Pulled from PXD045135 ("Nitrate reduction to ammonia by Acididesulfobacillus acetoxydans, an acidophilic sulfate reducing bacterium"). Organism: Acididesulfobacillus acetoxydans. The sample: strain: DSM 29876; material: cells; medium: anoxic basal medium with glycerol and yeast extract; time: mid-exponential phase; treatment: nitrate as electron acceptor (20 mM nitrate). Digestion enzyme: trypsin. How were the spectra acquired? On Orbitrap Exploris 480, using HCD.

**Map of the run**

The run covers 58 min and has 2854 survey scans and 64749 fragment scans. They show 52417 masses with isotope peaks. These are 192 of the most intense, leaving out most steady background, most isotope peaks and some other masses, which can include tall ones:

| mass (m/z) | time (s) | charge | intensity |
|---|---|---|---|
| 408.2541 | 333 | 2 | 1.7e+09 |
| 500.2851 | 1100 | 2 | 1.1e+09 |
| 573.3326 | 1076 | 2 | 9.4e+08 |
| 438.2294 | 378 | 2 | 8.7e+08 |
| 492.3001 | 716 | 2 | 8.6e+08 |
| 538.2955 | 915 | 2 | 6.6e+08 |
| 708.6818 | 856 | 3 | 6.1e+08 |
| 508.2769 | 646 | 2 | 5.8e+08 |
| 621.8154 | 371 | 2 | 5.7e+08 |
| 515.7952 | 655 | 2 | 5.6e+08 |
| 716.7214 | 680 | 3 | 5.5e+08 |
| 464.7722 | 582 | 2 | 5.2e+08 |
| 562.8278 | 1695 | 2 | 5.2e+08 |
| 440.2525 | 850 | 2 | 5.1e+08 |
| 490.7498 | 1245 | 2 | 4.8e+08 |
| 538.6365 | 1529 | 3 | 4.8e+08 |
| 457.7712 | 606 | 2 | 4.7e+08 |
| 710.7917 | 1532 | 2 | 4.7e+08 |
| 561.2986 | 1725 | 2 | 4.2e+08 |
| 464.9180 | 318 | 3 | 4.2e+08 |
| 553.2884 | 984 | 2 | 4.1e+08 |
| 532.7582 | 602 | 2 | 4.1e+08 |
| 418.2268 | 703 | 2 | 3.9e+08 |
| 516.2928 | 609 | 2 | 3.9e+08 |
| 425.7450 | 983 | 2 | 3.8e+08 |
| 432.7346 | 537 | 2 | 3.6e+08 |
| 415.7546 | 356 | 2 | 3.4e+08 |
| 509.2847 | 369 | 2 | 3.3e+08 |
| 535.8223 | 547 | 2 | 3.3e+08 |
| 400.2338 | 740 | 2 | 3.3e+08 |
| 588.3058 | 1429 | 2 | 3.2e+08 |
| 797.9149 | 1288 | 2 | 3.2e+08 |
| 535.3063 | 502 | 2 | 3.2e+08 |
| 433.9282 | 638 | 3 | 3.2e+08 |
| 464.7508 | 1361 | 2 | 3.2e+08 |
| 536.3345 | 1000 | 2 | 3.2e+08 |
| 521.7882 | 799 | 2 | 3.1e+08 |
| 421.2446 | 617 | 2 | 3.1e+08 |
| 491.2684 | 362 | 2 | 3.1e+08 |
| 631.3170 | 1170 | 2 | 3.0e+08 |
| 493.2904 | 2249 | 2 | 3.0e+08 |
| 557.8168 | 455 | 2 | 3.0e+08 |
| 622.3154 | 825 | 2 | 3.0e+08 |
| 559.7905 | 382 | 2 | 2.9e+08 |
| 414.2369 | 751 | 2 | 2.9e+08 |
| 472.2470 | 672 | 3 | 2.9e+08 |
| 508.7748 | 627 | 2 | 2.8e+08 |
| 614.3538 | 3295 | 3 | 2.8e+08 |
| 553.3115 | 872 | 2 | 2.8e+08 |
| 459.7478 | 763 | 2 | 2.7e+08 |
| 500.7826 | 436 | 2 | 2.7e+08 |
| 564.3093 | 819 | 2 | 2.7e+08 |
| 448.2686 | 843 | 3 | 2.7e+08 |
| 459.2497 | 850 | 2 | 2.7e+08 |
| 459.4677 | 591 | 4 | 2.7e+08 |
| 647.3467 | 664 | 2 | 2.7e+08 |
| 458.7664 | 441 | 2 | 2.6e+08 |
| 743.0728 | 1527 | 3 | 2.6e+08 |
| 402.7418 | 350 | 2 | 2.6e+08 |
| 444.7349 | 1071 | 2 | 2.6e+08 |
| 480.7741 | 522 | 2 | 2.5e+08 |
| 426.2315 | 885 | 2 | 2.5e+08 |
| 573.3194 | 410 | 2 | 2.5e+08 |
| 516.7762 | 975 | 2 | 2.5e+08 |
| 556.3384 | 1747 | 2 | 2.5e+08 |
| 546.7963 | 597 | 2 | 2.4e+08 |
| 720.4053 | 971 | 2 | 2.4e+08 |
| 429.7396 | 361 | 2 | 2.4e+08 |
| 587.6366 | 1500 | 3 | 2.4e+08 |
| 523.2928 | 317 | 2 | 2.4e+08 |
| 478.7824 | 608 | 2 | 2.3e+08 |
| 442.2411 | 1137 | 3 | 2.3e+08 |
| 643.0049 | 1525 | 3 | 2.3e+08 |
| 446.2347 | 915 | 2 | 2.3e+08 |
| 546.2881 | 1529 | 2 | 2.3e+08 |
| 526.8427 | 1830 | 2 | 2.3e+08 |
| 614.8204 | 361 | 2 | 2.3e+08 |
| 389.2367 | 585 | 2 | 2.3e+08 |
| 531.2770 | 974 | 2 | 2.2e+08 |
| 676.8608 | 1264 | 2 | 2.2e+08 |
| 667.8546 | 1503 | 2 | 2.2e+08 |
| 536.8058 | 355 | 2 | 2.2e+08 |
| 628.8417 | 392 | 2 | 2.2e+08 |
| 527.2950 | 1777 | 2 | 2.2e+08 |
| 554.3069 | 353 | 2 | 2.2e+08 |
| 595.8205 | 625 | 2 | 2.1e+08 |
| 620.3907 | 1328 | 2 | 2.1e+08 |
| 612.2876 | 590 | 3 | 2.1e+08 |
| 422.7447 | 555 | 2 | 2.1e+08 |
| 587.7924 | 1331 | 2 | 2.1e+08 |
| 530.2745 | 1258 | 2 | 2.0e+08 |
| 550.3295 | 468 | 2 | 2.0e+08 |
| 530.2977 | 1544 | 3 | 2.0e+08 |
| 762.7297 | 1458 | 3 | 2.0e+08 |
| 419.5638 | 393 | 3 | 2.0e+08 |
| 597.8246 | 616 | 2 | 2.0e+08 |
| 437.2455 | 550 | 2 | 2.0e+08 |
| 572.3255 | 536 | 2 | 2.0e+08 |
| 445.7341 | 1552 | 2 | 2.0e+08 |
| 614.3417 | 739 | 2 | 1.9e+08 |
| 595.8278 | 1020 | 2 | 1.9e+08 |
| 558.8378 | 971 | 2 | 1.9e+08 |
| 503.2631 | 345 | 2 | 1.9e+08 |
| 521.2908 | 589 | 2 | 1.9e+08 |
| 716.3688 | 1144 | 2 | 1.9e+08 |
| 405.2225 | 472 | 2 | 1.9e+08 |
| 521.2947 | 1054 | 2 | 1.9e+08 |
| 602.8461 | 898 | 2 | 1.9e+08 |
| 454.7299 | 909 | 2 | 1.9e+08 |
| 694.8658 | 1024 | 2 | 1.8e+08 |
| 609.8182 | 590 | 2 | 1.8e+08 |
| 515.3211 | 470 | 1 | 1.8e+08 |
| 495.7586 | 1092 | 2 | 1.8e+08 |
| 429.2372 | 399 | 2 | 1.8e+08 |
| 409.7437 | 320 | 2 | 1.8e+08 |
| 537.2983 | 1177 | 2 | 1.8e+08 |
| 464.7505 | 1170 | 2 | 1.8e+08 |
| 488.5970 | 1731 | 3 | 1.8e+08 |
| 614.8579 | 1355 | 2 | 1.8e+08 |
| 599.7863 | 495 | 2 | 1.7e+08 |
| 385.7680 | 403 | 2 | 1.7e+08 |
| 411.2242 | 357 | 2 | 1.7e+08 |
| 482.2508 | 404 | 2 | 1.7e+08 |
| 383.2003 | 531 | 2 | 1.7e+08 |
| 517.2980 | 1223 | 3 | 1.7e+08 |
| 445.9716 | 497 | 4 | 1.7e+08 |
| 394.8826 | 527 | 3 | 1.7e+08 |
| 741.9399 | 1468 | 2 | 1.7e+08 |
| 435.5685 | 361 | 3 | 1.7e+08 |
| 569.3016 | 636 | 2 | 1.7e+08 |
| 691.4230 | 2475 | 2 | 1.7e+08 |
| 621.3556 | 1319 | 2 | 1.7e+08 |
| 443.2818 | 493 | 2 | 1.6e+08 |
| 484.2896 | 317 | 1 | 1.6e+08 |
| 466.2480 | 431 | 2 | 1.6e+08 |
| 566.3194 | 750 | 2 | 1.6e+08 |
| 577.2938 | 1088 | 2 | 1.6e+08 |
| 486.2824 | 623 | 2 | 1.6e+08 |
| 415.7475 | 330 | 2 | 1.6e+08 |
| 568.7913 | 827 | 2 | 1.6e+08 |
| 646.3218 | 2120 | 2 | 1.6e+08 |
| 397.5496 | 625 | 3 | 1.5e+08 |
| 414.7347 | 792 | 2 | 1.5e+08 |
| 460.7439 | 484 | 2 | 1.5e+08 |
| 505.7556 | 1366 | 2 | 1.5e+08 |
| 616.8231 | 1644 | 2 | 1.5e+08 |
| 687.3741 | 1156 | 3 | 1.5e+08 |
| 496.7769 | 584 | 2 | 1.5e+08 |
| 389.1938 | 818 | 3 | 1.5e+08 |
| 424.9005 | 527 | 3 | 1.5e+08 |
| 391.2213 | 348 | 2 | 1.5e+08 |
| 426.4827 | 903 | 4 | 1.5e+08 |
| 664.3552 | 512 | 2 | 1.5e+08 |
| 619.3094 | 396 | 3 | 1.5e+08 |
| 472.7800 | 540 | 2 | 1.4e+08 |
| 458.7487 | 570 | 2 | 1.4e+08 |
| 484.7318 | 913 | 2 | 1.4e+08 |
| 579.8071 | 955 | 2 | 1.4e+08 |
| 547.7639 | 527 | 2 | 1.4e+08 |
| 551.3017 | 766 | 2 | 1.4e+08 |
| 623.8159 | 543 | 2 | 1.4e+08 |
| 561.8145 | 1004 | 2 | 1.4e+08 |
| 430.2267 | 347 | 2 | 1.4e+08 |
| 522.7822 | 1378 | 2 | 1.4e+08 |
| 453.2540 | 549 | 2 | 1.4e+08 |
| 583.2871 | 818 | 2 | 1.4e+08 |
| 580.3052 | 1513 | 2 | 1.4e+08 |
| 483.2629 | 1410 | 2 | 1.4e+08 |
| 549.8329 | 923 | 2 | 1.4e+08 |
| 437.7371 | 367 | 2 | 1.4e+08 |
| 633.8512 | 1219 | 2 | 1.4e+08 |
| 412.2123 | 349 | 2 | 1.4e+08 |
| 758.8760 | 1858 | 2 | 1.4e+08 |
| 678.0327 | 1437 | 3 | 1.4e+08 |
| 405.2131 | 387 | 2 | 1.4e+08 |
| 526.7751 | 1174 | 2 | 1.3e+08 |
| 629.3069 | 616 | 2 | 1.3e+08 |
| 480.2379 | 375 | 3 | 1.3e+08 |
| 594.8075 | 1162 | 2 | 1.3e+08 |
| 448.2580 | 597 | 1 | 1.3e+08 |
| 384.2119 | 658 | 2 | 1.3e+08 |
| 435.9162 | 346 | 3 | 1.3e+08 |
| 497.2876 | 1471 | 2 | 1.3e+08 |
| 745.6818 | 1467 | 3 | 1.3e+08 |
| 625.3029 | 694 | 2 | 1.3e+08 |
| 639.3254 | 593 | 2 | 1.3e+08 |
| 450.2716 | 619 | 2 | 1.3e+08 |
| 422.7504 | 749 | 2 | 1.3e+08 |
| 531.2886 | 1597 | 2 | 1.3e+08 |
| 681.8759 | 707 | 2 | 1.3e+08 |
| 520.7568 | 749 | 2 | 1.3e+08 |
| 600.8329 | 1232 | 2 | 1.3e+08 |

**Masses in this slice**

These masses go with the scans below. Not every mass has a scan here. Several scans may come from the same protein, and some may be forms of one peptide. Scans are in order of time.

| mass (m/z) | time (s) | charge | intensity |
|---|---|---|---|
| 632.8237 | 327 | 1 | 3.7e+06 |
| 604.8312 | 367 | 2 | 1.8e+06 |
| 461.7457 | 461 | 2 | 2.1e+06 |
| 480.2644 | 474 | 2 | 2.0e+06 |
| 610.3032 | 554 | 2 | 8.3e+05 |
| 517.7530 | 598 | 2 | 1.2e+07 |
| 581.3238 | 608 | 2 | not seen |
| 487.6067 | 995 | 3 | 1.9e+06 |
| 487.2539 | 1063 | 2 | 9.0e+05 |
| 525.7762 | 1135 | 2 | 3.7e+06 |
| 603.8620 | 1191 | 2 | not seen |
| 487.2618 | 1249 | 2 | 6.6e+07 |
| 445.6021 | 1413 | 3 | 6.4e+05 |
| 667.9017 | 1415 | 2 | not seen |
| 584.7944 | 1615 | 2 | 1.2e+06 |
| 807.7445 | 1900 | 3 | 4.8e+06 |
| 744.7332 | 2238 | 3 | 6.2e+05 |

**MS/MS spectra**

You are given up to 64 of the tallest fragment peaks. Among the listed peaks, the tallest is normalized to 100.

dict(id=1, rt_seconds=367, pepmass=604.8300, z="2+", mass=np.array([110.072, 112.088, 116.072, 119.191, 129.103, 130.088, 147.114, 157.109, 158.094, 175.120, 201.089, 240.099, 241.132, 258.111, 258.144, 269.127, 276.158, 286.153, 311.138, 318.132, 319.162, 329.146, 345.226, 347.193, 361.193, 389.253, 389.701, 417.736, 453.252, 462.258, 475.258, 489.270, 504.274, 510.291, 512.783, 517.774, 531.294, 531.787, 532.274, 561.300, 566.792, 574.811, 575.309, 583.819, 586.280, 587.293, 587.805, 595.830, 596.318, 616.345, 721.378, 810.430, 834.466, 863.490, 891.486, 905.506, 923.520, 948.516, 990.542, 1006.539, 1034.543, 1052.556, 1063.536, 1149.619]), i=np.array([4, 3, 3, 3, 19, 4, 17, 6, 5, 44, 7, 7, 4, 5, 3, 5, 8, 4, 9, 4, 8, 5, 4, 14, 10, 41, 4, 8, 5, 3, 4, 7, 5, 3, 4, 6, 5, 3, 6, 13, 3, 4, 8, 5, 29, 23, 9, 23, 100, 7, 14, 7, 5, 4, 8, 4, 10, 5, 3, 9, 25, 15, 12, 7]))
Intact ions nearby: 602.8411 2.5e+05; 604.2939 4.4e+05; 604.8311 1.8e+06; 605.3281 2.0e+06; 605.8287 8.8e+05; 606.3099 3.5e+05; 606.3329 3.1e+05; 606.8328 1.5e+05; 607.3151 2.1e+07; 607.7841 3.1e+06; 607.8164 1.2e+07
Matched peaks: 175.120 [y1], 616.345 [y6], 810.430 [y8], 923.520 [y9], 462.258 [y9++], 1052.556 [y10], 286.153 [b2], 721.378 [b7], 361.193 [b7++], 834.466 [b8], 417.736 [b8++], 905.506 [b9], 453.252 [b9++], 1034.543 [b10], 517.774 [b10++], 157.109 [y1-H2O], 158.094 [y1-NH3], 269.127 [b2-NH3], 575.309 [b5-H2O], 595.830 [p-H2O++], 596.318 [p-NH3++], 201.089 [int. AE], 110.072 [imm(H)], 112.088 [imm(R-NH3)]
What it could be:
1) REIGHGALAER - 99%
Protein: Polyribonucleotide nucleotidyltransferase (pnp, A0A8S0WH99)
Looks chimeric with: GQHRIEGIGDK [z=2] - 147.114 [y1], 319.162 [y3], 489.270 [y5], 891.486 [b8], 1063.536 [b10]

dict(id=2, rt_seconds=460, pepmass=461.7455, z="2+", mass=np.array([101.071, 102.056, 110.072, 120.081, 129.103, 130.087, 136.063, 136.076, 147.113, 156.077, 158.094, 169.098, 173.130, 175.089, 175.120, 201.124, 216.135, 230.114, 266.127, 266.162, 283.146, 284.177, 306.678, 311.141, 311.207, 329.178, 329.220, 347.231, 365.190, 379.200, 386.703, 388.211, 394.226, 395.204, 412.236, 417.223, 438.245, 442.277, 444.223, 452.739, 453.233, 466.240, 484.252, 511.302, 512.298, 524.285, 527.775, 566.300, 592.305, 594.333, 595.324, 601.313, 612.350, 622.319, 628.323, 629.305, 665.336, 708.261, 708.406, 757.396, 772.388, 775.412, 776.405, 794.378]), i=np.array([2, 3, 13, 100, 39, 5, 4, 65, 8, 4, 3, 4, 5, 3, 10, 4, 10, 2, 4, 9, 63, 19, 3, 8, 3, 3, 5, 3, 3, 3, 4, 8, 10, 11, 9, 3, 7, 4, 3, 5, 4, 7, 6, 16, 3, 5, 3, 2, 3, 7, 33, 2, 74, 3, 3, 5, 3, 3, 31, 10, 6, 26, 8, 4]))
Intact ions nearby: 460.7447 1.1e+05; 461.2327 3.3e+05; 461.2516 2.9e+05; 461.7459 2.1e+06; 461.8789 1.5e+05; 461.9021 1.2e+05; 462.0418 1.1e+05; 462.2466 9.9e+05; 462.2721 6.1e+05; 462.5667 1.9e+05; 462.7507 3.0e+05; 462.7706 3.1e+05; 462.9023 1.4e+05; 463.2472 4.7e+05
Matched peaks: 147.113 [y1], 284.177 [y2], 412.236 [y3], 511.302 [y4], 612.350 [y5], 306.678 [y5++], 775.412 [y6], 388.211 [y6++], 311.141 [b2], 129.103 [y1-H2O], 130.087 [y1-NH3], 266.162 [y2-H2O], 395.204 [y3-NH3], 594.333 [y5-H2O], 595.324 [y5-NH3], 757.396 [y6-H2O], 379.200 [y6-H2O++], 283.146 [a2], 452.739 [p-H2O++], 453.233 [p-NH3++], 173.130 [int. TV-CO], 201.124 [int. TV], 266.127 [int. QH], 101.071 [imm(Q)], 110.072 [imm(H)], 120.081 [imm(F)], 136.076 [imm(Y)]
What it could be:
1) FYTVQHK - 99%
Protein: Translation elongation factor EF1B/ribosomal protein S6 (DEACI_1515, A0A8S0WG42)

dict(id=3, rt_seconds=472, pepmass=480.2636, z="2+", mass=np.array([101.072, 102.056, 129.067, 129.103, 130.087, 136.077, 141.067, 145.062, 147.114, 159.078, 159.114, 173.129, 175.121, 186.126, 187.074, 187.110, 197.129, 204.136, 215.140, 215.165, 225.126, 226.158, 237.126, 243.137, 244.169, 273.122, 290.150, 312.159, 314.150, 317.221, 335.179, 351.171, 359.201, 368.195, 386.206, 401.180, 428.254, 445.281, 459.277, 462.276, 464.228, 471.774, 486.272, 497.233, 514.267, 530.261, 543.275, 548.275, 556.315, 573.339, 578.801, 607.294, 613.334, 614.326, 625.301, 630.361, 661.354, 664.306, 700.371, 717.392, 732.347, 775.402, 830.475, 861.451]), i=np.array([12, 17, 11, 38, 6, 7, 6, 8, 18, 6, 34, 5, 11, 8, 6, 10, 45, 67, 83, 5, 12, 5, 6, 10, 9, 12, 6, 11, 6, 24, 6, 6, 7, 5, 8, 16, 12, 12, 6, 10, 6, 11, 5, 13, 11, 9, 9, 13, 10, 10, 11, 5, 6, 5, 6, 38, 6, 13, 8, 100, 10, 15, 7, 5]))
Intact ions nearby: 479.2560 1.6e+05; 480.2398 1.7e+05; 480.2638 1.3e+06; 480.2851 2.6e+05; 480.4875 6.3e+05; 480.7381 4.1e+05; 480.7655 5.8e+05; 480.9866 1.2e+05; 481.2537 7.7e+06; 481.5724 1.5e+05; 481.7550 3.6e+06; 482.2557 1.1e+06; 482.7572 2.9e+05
Matched peaks: 147.114 [y1], 204.136 [y2], 317.221 [y3], 445.281 [y4], 573.339 [y5], 630.361 [y6], 717.392 [y7], 359.201 [y7++], 830.475 [y8], 243.137 [b2], 129.103 [y1-H2O], 130.087 [y1-NH3], 186.126 [y2-H2O], 187.110 [y2-NH3], 428.254 [y4-NH3], 556.315 [y5-NH3], 613.334 [y6-NH3], 700.371 [y7-NH3], 225.126 [b2-H2O], 312.159 [b3-H2O], 497.233 [b5-H2O], 625.301 [b6-H2O], 102.056 [a1], 215.140 [a2], 145.062 [int. SG], 273.122 [int. SGQ], 314.150 [int. GQQ], 386.206 [int. LSGQ], 401.180 [int. SGQQ], 101.072 [imm(Q)]
What it could be:
1) ELSGQQIGK - 99%
Protein: Class II Aldolase and Adducin N-terminal domain protein (DEACI_1963, A0A8S0XWV4)

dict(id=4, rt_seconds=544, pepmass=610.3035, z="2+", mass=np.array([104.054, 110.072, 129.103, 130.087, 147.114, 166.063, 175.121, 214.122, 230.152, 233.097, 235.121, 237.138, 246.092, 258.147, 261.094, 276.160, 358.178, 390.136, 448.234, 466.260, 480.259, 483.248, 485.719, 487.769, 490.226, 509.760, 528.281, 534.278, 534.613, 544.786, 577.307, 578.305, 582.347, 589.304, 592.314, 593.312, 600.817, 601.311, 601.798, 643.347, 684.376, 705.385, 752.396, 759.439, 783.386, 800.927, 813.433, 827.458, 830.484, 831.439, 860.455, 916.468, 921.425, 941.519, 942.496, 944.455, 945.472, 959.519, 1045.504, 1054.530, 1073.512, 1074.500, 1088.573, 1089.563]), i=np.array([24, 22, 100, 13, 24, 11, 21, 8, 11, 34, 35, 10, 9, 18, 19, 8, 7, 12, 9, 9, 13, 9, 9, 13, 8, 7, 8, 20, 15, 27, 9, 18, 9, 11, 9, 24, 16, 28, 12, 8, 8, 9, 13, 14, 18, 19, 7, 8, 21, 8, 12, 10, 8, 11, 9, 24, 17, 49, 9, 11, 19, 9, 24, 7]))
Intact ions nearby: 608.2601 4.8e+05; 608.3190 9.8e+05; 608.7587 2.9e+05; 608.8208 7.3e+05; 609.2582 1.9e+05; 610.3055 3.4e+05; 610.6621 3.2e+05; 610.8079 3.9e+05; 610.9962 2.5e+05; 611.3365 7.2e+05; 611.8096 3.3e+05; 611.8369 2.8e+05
Matched peaks: 147.114 [y1], 276.160 [y2], 759.439 [y6], 830.484 [y7], 959.519 [y8], 480.259 [y8++], 1088.573 [y9], 544.786 [y9++], 261.094 [b2], 390.136 [b3], 944.455 [b8], 1073.512 [b9], 129.103 [y1-H2O], 130.087 [y1-NH3], 258.147 [y2-H2O], 643.347 [y5-NH3], 813.433 [y7-NH3], 941.519 [y8-H2O], 942.496 [y8-NH3], 233.097 [a2], 916.468 [a8], 1045.504 [a9], 601.311 [p-H2O++], 601.798 [p-NH3++], 104.054 [imm(M)]
What it could be:
1) MEEAVRVEEK - 99%
Protein: Polyribonucleotide nucleotidyltransferase (pnp, A0A8S0WH99)

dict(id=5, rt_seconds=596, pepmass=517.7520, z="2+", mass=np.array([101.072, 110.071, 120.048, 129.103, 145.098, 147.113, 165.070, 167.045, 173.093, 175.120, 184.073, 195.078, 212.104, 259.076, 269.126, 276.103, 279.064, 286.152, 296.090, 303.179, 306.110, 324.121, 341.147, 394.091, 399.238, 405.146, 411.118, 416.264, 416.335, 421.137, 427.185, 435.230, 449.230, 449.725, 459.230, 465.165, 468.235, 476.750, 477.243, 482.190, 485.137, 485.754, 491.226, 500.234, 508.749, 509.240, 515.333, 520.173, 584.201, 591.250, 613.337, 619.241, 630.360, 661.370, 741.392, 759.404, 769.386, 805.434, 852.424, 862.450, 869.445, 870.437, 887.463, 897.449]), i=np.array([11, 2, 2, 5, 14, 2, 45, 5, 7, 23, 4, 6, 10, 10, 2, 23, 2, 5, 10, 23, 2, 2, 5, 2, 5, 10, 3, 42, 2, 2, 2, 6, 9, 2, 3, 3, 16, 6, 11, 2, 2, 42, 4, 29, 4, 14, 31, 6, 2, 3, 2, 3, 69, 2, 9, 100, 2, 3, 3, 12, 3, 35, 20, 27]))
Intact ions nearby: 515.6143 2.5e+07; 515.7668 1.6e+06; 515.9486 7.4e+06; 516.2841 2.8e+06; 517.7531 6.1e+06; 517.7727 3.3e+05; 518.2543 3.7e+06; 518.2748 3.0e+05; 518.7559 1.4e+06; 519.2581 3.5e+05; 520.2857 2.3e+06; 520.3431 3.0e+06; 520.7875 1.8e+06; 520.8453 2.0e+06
Matched peaks: 175.120 [y1], 303.179 [y2], 416.264 [y3], 515.333 [y4], 630.360 [y5], 759.404 [y6], 887.463 [y7], 276.103 [b2], 405.146 [b3], 520.173 [b4], 619.241 [b5], 286.152 [y2-NH3], 399.238 [y3-NH3], 613.337 [y5-NH3], 741.392 [y6-H2O], 869.445 [y7-H2O], 870.437 [y7-NH3], 435.230 [y7-H2O++], 212.104 [b2-CH4SO], 259.076 [b2-NH3], 341.147 [b3-CH4SO], 120.048 [a1], 591.250 [a5], 485.754 [p-CH4SO++], 508.749 [p-H2O++], 509.240 [p-NH3++], 101.072 [imm(Q)]
What it could be:
1) M(ox)QEDVLQR - 99%
Protein: Polyribonucleotide nucleotidyltransferase (pnp, A0A8S0WH99)

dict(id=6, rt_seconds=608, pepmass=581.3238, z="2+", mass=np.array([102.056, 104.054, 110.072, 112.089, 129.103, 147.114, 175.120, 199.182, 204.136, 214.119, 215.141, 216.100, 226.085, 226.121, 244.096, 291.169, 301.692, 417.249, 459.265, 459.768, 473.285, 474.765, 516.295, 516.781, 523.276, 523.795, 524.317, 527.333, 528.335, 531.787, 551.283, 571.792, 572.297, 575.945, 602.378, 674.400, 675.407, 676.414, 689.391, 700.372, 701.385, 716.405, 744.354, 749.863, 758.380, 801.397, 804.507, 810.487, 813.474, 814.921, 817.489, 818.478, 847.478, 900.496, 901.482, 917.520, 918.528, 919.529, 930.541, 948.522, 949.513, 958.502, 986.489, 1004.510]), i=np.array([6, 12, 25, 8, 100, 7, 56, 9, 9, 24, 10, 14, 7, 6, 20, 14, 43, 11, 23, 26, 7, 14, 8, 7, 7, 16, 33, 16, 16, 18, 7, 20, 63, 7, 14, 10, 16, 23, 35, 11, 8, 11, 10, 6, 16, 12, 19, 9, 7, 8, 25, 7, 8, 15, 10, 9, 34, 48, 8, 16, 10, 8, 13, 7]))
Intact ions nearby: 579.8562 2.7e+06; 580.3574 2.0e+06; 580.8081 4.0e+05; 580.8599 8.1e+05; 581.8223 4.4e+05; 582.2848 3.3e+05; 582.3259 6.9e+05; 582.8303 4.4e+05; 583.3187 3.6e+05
Matched peaks: 147.114 [y1], 204.136 [y2], 291.169 [y3], 689.391 [y7], 817.489 [y8], 948.522 [y9], 474.765 [y9++], 531.787 [y10++], 214.119 [b2], 758.380 [b7], 958.502 [b9], 129.103 [y1-H2O], 523.276 [y10-NH3++], 102.056 [imm(E)], 104.054 [imm(M)]
What it could be:
1) VNMKGEVLSGK - 99%
Protein: Class II Aldolase and Adducin N-terminal domain protein (DEACI_1963, A0A8S0XWV4)

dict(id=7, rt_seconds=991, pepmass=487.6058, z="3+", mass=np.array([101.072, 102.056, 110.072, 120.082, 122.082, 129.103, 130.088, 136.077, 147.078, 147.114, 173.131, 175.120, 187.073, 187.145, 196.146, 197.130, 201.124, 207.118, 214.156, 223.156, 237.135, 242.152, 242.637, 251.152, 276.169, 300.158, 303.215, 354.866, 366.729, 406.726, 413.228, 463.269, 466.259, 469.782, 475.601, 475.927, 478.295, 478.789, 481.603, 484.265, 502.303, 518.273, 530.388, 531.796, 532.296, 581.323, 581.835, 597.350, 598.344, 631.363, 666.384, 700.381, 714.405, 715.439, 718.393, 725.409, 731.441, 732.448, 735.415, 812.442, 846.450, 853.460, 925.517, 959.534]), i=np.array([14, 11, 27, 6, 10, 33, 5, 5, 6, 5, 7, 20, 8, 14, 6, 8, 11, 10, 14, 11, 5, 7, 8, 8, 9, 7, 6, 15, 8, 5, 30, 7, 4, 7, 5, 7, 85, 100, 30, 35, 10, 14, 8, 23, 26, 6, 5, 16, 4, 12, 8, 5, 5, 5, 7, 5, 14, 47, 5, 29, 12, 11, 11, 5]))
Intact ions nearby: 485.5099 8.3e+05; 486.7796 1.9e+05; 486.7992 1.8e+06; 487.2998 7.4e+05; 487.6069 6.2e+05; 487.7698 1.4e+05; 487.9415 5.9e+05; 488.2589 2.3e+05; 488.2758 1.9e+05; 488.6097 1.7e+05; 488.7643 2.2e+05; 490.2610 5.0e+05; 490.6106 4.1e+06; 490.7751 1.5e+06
Matched peaks: 175.120 [y1], 276.169 [y2], 413.228 [y3], 207.118 [y3++], 484.265 [y4], 242.637 [y4++], 597.350 [y5], 725.409 [y6], 812.442 [y7], 406.726 [y7++], 925.517 [y8], 463.269 [y8++], 531.796 [y9++], 666.384 [y12++], 187.073 [b2], 300.158 [b3], 466.259 [y4-H2O], 518.273 [b5-H2O], 631.363 [b6-H2O], 718.393 [b7-H2O], 846.450 [b8-H2O], 959.534 [b9-H2O], 102.056 [a1], 481.603 [p-H2O+++], 101.072 [imm(Q)], 110.072 [imm(H)], 532.296 [y9++ iso1]
What it could be:
1) EGLVHISQLAHTR - 99%
Protein: Polyribonucleotide nucleotidyltransferase (pnp, A0A8S0WH99)

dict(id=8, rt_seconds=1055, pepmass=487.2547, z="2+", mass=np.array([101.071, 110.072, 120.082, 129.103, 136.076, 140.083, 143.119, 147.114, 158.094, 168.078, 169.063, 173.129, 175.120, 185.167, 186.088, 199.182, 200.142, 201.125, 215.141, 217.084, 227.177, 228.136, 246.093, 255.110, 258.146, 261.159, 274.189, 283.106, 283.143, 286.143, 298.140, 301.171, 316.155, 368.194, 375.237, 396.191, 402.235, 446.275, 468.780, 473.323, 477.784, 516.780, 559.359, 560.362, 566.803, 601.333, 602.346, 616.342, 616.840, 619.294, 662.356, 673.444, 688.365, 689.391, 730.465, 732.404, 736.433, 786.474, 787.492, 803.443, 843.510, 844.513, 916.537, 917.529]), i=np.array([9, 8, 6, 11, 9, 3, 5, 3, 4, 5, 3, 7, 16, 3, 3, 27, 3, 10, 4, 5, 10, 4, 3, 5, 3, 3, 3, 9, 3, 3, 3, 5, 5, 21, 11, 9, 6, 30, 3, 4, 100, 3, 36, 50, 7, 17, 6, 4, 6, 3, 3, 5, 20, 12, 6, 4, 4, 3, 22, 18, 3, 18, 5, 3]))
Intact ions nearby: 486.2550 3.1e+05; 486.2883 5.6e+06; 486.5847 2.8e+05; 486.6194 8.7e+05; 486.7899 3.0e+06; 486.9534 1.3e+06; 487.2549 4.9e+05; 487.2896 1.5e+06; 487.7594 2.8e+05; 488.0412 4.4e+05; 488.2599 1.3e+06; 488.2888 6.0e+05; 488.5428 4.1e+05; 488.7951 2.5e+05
Matched peaks: 175.120 [y1], 375.237 [y3], 601.333 [y5], 301.171 [y5++], 688.365 [y6], 286.143 [b3], 158.094 [y1-NH3], 258.146 [a3]
What it could be:
1) DGLSPESLR - 90%
Protein: Translation elongation factor EF1B/ribosomal protein S6 (DEACI_1515, A0A8S0WG42)

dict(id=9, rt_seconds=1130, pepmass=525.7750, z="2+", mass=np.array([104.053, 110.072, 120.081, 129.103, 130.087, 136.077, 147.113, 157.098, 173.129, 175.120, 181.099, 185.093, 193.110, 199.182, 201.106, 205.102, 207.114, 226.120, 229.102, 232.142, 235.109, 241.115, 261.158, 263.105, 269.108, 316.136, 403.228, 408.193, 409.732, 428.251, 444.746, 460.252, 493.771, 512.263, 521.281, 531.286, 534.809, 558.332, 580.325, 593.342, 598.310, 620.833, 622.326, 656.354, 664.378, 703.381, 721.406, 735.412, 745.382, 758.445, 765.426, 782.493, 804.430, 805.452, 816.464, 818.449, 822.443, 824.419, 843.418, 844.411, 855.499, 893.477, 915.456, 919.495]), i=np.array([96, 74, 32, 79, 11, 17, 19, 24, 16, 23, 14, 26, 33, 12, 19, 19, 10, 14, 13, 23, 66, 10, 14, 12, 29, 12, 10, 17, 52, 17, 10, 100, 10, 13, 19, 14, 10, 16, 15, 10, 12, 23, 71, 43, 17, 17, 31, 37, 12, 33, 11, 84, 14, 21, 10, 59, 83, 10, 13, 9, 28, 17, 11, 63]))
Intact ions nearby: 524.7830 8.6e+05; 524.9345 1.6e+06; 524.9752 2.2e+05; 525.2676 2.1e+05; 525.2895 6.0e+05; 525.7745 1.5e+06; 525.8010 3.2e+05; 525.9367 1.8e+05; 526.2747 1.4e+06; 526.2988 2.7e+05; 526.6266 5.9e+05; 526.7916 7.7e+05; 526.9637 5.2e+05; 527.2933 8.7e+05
Matched peaks: 147.113 [y1], 261.158 [y2], 408.193 [y3], 521.281 [y4], 622.326 [y5], 735.412 [y6], 822.443 [y7], 919.495 [y8], 460.252 [y8++], 229.102 [b2], 316.136 [b3], 129.103 [y1-H2O], 130.087 [y1-NH3], 558.332 [y5-CH4SO], 758.445 [y7-CH4SO], 804.430 [y7-H2O], 855.499 [y8-CH4SO], 428.251 [y8-CH4SO++], 201.106 [a2], 493.771 [p-CH4SO++], 104.053 [imm(M)]
What it could be:
1) MPSITLM(ox)NK - 99%
Protein: RNAP delta factor (DEACI_0385, A0A8S0W1R3)

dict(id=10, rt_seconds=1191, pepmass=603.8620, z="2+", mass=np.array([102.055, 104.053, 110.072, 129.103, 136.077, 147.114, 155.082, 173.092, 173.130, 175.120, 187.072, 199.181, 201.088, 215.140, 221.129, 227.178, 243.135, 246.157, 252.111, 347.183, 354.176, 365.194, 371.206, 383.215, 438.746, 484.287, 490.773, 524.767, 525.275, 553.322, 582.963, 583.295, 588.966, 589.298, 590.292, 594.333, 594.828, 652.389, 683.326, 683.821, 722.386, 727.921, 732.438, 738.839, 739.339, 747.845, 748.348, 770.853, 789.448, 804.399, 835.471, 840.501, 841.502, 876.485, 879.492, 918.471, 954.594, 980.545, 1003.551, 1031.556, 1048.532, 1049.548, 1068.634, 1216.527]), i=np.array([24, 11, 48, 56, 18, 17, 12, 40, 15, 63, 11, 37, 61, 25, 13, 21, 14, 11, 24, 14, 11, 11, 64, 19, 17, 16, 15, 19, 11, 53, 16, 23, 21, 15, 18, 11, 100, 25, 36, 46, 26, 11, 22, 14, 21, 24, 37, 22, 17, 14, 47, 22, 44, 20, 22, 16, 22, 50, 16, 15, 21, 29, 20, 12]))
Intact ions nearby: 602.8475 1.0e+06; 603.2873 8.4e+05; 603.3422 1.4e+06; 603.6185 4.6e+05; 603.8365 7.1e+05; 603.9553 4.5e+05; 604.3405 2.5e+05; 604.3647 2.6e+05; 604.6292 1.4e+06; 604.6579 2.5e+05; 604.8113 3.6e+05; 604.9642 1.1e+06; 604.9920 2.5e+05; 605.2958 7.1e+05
Matched peaks: 147.114 [y1], 732.438 [y7], 879.492 [y8], 980.545 [y9], 490.773 [y9++], 227.178 [b2], 129.103 [y1-H2O], 199.181 [a2], 102.055 [imm(E)]
What it could be:
1) ILTFETGKIGK - 90%
Protein: Polyribonucleotide nucleotidyltransferase (pnp, A0A8S0WH99)
Looks chimeric with: AEIEGEMGDSHVGLHAR [z=3] - 175.120 [y1], 201.088 [b2], 246.157 [y2], 383.215 [y3], 553.322 [y5], 652.389 [y6], 789.448 [y7], 876.485 [y8], 1048.532 [y10]

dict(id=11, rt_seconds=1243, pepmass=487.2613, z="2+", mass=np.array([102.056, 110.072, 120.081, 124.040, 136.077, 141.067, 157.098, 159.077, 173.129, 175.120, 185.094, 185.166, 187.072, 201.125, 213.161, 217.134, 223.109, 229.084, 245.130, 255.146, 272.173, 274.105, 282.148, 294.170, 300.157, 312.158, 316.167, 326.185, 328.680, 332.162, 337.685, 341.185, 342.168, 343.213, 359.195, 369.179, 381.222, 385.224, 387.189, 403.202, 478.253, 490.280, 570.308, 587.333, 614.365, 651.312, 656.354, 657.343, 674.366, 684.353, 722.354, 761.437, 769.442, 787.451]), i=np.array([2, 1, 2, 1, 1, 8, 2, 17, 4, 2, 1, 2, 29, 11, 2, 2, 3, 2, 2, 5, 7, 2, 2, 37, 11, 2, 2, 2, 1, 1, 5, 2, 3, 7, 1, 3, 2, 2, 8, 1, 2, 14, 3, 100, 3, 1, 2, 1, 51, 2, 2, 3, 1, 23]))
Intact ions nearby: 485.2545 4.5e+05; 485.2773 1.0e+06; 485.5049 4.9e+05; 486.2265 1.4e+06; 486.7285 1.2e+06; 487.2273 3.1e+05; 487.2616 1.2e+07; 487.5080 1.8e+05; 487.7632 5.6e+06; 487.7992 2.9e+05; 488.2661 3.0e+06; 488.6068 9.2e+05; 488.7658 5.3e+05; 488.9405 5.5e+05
Matched peaks: 175.120 [y1], 272.173 [y2], 343.213 [y3], 490.280 [y4], 587.333 [y5], 294.170 [y5++], 674.366 [y6], 337.685 [y6++], 787.451 [y7], 187.072 [b2], 300.157 [b3], 387.189 [b4], 255.146 [y2-NH3], 326.185 [y3-NH3], 570.308 [y5-NH3], 656.354 [y6-H2O], 657.343 [y6-NH3], 328.680 [y6-H2O++], 769.442 [y7-H2O], 385.224 [y7-H2O++], 282.148 [b3-H2O], 369.179 [b4-H2O], 159.077 [a2], 359.195 [a4], 478.253 [p-H2O++], 157.098 [int. SP-CO], 173.129 [int. LS-CO], 185.094 [int. SP], 201.125 [int. LS], 217.134 [int. PF-CO], 245.130 [int. PF], 316.167 [int. PFA], 332.162 [int. SPF], 403.202 [int. SPFA], 102.056 [imm(E)], 120.081 [imm(F)]
What it could be:
1) GELSPFAPR - 99%
Protein: Polyribonucleotide nucleotidyltransferase (pnp, A0A8S0WH99)

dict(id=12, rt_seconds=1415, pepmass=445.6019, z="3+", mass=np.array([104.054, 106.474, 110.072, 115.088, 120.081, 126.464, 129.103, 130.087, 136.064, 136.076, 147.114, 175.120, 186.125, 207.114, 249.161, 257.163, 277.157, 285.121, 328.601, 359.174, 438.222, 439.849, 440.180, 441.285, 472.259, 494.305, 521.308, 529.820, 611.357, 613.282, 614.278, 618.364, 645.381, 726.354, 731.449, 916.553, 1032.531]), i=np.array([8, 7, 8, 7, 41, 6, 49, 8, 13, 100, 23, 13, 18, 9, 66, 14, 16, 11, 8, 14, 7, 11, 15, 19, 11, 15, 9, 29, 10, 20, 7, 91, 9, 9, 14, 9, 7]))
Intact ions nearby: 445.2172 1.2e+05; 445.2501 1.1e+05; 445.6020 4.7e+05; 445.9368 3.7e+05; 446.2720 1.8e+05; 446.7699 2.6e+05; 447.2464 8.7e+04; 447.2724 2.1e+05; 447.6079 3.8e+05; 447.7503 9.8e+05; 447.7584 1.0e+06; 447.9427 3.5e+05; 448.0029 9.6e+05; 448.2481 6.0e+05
Matched peaks: 147.114 [y1], 521.308 [y5], 618.364 [y6], 731.449 [y7], 494.305 [y10++], 529.820 [y11++], 611.357 [y12++], 277.157 [b2], 129.103 [y1-H2O], 130.087 [y1-NH3], 249.161 [a2], 186.125 [int. GK], 257.163 [int. AGK], 359.174 [int. PGGF], 472.259 [int. PGGFI], 120.081 [imm(F)], 136.076 [imm(Y)]
What it could be:
1) LYAAGKIPGGFIK - 99%
Protein: Polyribonucleotide nucleotidyltransferase (pnp, A0A8S0WH99)

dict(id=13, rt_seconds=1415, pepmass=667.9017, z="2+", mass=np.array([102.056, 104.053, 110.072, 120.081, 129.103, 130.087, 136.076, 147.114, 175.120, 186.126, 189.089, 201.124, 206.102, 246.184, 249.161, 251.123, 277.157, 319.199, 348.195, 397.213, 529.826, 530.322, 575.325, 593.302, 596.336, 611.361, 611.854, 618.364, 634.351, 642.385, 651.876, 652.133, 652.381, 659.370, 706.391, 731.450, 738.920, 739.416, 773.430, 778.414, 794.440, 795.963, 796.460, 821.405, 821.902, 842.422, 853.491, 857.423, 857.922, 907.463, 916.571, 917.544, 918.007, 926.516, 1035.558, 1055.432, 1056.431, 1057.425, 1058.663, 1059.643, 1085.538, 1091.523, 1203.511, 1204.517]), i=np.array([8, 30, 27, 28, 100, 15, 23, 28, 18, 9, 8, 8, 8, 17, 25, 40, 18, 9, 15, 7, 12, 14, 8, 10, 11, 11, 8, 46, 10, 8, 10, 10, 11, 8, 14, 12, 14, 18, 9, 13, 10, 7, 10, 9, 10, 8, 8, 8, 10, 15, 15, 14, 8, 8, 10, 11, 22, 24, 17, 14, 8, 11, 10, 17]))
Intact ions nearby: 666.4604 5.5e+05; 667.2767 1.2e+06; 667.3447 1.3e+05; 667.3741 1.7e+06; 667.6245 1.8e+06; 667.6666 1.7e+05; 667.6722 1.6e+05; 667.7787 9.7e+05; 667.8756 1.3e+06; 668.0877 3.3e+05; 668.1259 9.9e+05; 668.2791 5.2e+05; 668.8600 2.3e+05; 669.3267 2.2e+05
The same neutral mass as scan 12, at another charge and at about the same time. Recurring here: scan 12's b2, y1, y6, y7, y11++ and y12++.
Matched peaks: 147.114 [y1], 618.364 [y6], 731.450 [y7], 916.571 [y9], 529.826 [y11++], 611.361 [y12++], 277.157 [b2], 348.195 [b3], 129.103 [y1-H2O], 130.087 [y1-NH3], 853.491 [b9-H2O], 249.161 [a2], 120.081 [imm(F)], 136.076 [imm(Y)]
What it could be:
1) LYAAGKIPGGFIK - 99%
Protein: Polyribonucleotide nucleotidyltransferase (pnp, A0A8S0WH99)

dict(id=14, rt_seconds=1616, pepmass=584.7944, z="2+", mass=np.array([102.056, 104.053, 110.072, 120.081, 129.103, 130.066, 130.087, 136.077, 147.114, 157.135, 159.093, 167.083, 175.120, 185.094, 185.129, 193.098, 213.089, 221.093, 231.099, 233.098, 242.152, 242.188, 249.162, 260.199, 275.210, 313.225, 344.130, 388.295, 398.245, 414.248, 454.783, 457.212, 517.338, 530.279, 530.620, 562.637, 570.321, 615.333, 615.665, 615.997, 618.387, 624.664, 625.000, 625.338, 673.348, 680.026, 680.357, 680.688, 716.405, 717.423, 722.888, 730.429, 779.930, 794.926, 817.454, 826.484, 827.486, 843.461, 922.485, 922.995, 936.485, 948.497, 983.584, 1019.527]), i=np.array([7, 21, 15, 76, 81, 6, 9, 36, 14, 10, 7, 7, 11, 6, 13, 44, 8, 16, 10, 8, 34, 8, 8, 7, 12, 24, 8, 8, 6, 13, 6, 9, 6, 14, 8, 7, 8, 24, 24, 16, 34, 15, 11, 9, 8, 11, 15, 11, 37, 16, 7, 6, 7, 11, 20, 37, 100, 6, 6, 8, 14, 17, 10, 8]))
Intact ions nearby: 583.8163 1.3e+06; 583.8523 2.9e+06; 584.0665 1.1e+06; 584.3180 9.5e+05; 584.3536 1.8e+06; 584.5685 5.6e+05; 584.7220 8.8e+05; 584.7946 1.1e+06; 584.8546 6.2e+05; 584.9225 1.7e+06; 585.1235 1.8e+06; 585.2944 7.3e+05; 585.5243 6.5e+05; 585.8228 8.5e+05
Matched peaks: 147.114 [y1], 260.199 [y2], 716.405 [y6], 817.454 [y7], 948.497 [y8], 221.093 [b2], 129.103 [y1-H2O], 130.087 [y1-NH3], 242.188 [y2-H2O], 193.098 [a2], 344.130 [int. PDM], 457.212 [int. PDMI], 104.053 [imm(M)], 136.077 [imm(Y)]
What it could be:
1) GYMTPDMIIK - 99%
Protein: Class II Aldolase and Adducin N-terminal domain protein (DEACI_1963, A0A8S0XWV4)

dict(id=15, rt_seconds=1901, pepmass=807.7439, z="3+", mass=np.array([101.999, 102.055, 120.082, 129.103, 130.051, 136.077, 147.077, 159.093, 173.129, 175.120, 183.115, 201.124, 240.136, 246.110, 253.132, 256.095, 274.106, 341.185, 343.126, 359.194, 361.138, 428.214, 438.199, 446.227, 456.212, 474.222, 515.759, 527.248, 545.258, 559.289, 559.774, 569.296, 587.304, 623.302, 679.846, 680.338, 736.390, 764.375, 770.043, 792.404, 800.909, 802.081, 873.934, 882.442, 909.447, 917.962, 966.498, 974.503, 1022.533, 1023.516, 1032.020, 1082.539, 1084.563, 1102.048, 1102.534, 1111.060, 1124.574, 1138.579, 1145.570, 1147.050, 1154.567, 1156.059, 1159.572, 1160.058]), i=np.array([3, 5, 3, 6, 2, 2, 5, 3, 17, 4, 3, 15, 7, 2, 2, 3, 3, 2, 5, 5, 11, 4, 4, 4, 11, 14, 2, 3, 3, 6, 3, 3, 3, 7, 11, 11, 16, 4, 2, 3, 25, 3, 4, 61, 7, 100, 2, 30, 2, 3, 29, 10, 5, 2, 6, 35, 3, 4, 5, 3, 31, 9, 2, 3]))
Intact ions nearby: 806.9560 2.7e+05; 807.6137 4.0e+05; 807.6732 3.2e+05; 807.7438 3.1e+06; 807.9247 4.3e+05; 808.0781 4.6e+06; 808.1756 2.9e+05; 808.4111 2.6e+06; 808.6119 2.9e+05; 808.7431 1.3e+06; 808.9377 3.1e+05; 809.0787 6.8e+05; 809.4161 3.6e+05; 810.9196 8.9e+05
Matched peaks: 175.120 [y1], 515.759 [y8++], 623.302 [y10++], 679.846 [y11++], 736.390 [y12++], 800.909 [y13++], 882.442 [y14++], 917.962 [y15++], 974.503 [y16++], 1032.020 [y17++], 1082.539 [y18++], 1111.060 [y19++], 1154.567 [y20++], 770.043 [y20+++], 201.124 [b2], 359.194 [b4], 474.222 [b5], 587.304 [b6], 792.404 [y13-NH3++], 873.934 [y14-NH3++], 909.447 [y15-NH3++], 1023.516 [y17-NH3++], 1102.048 [y19-H2O++], 1102.534 [y19-NH3++], 1145.570 [y20-H2O++], 183.115 [b2-H2O], 240.136 [b3-H2O], 341.185 [b4-H2O], 456.212 [b5-H2O], 569.296 [b6-H2O], 173.129 [a2], 446.227 [a5], 246.110 [int. SGT], 256.095 [int. GTD-H2O], 274.106 [int. GTD], 361.138 [int. SGTD], 102.055 [imm(E)], 136.077 [imm(Y)]
What it could be:
1) LSGTDIAYELLQSHGRPMNYR - 99%
Protein: RNAP delta factor (DEACI_0385, A0A8S0W1R3)

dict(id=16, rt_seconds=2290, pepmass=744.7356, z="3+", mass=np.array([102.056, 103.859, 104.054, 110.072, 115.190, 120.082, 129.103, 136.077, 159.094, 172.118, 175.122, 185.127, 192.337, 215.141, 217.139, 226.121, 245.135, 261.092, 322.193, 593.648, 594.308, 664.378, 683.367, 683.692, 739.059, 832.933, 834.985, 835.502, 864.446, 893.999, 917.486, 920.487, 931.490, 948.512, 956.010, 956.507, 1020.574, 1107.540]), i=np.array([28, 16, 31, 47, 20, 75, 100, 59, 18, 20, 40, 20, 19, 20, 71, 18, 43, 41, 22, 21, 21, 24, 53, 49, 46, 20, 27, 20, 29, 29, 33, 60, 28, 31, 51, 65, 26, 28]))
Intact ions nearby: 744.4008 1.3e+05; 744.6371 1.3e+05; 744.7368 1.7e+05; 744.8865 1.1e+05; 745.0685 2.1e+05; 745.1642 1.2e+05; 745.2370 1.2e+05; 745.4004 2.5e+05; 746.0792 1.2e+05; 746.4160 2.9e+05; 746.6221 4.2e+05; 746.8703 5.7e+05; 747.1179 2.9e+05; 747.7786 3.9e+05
Matched peaks: no assignments
What it could be: no reliable match

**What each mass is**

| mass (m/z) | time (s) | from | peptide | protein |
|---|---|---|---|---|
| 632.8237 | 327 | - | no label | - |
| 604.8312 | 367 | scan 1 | REIGHGALAER | pnp |
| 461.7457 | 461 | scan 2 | FYTVQHK | Translation elongation factor EF1B/ribosomal protein S6 (A0A8S0WG42) |
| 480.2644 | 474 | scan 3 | ELSGQQIGK | Class II Aldolase and Adducin N-terminal domain protein (A0A8S0XWV4) |
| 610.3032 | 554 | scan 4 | MEEAVRVEEK | pnp |
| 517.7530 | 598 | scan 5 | M(ox)QEDVLQR | pnp |
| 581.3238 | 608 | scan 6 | VNMKGEVLSGK | Class II Aldolase and Adducin N-terminal domain protein (A0A8S0XWV4) |
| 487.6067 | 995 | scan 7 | EGLVHISQLAHTR | pnp |
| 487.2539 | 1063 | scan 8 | DGLSPESLR | Translation elongation factor EF1B/ribosomal protein S6 (A0A8S0WG42) |
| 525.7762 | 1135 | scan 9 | MPSITLM(ox)NK | RNAP delta factor (A0A8S0W1R3) |
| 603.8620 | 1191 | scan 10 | ILTFETGKIGK | pnp |
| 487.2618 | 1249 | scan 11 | GELSPFAPR | pnp |
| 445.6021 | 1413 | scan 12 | LYAAGKIPGGFIK | pnp |
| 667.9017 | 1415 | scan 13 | LYAAGKIPGGFIK | pnp |
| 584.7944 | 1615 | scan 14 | GYMTPDMIIK | Class II Aldolase and Adducin N-terminal domain protein (A0A8S0XWV4) |
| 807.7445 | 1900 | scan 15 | LSGTDIAYELLQSHGRPMNYR | RNAP delta factor (A0A8S0W1R3) |
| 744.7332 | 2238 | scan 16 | no label | - |

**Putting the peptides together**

- Scans 1, 4, 5, 7, 10, 11, 12 and 13: 7 peptides of Polyribonucleotide nucleotidyltransferase (pnp, A0A8S0WH99). These scans cover residues 1-8, 16-26, 68-80, 260-269, 404-414, 551-559 and 657-669 of its 718 residues.
- Scans 2 and 8: 2 peptides of Translation elongation factor EF1B/ribosomal protein S6 (DEACI_1515, A0A8S0WG42). These scans cover residues 101-116 of its 200 residues.
- Scans 3, 6 and 14: 3 peptides of Class II Aldolase and Adducin N-terminal domain protein (DEACI_1963, A0A8S0XWV4). These scans cover residues 50-70 and 195-203 of its 283 residues.
- Scans 9 and 15: 2 peptides of RNAP delta factor (DEACI_0385, A0A8S0W1R3). These scans cover residues 10-30 and 84-92 of its 160 residues.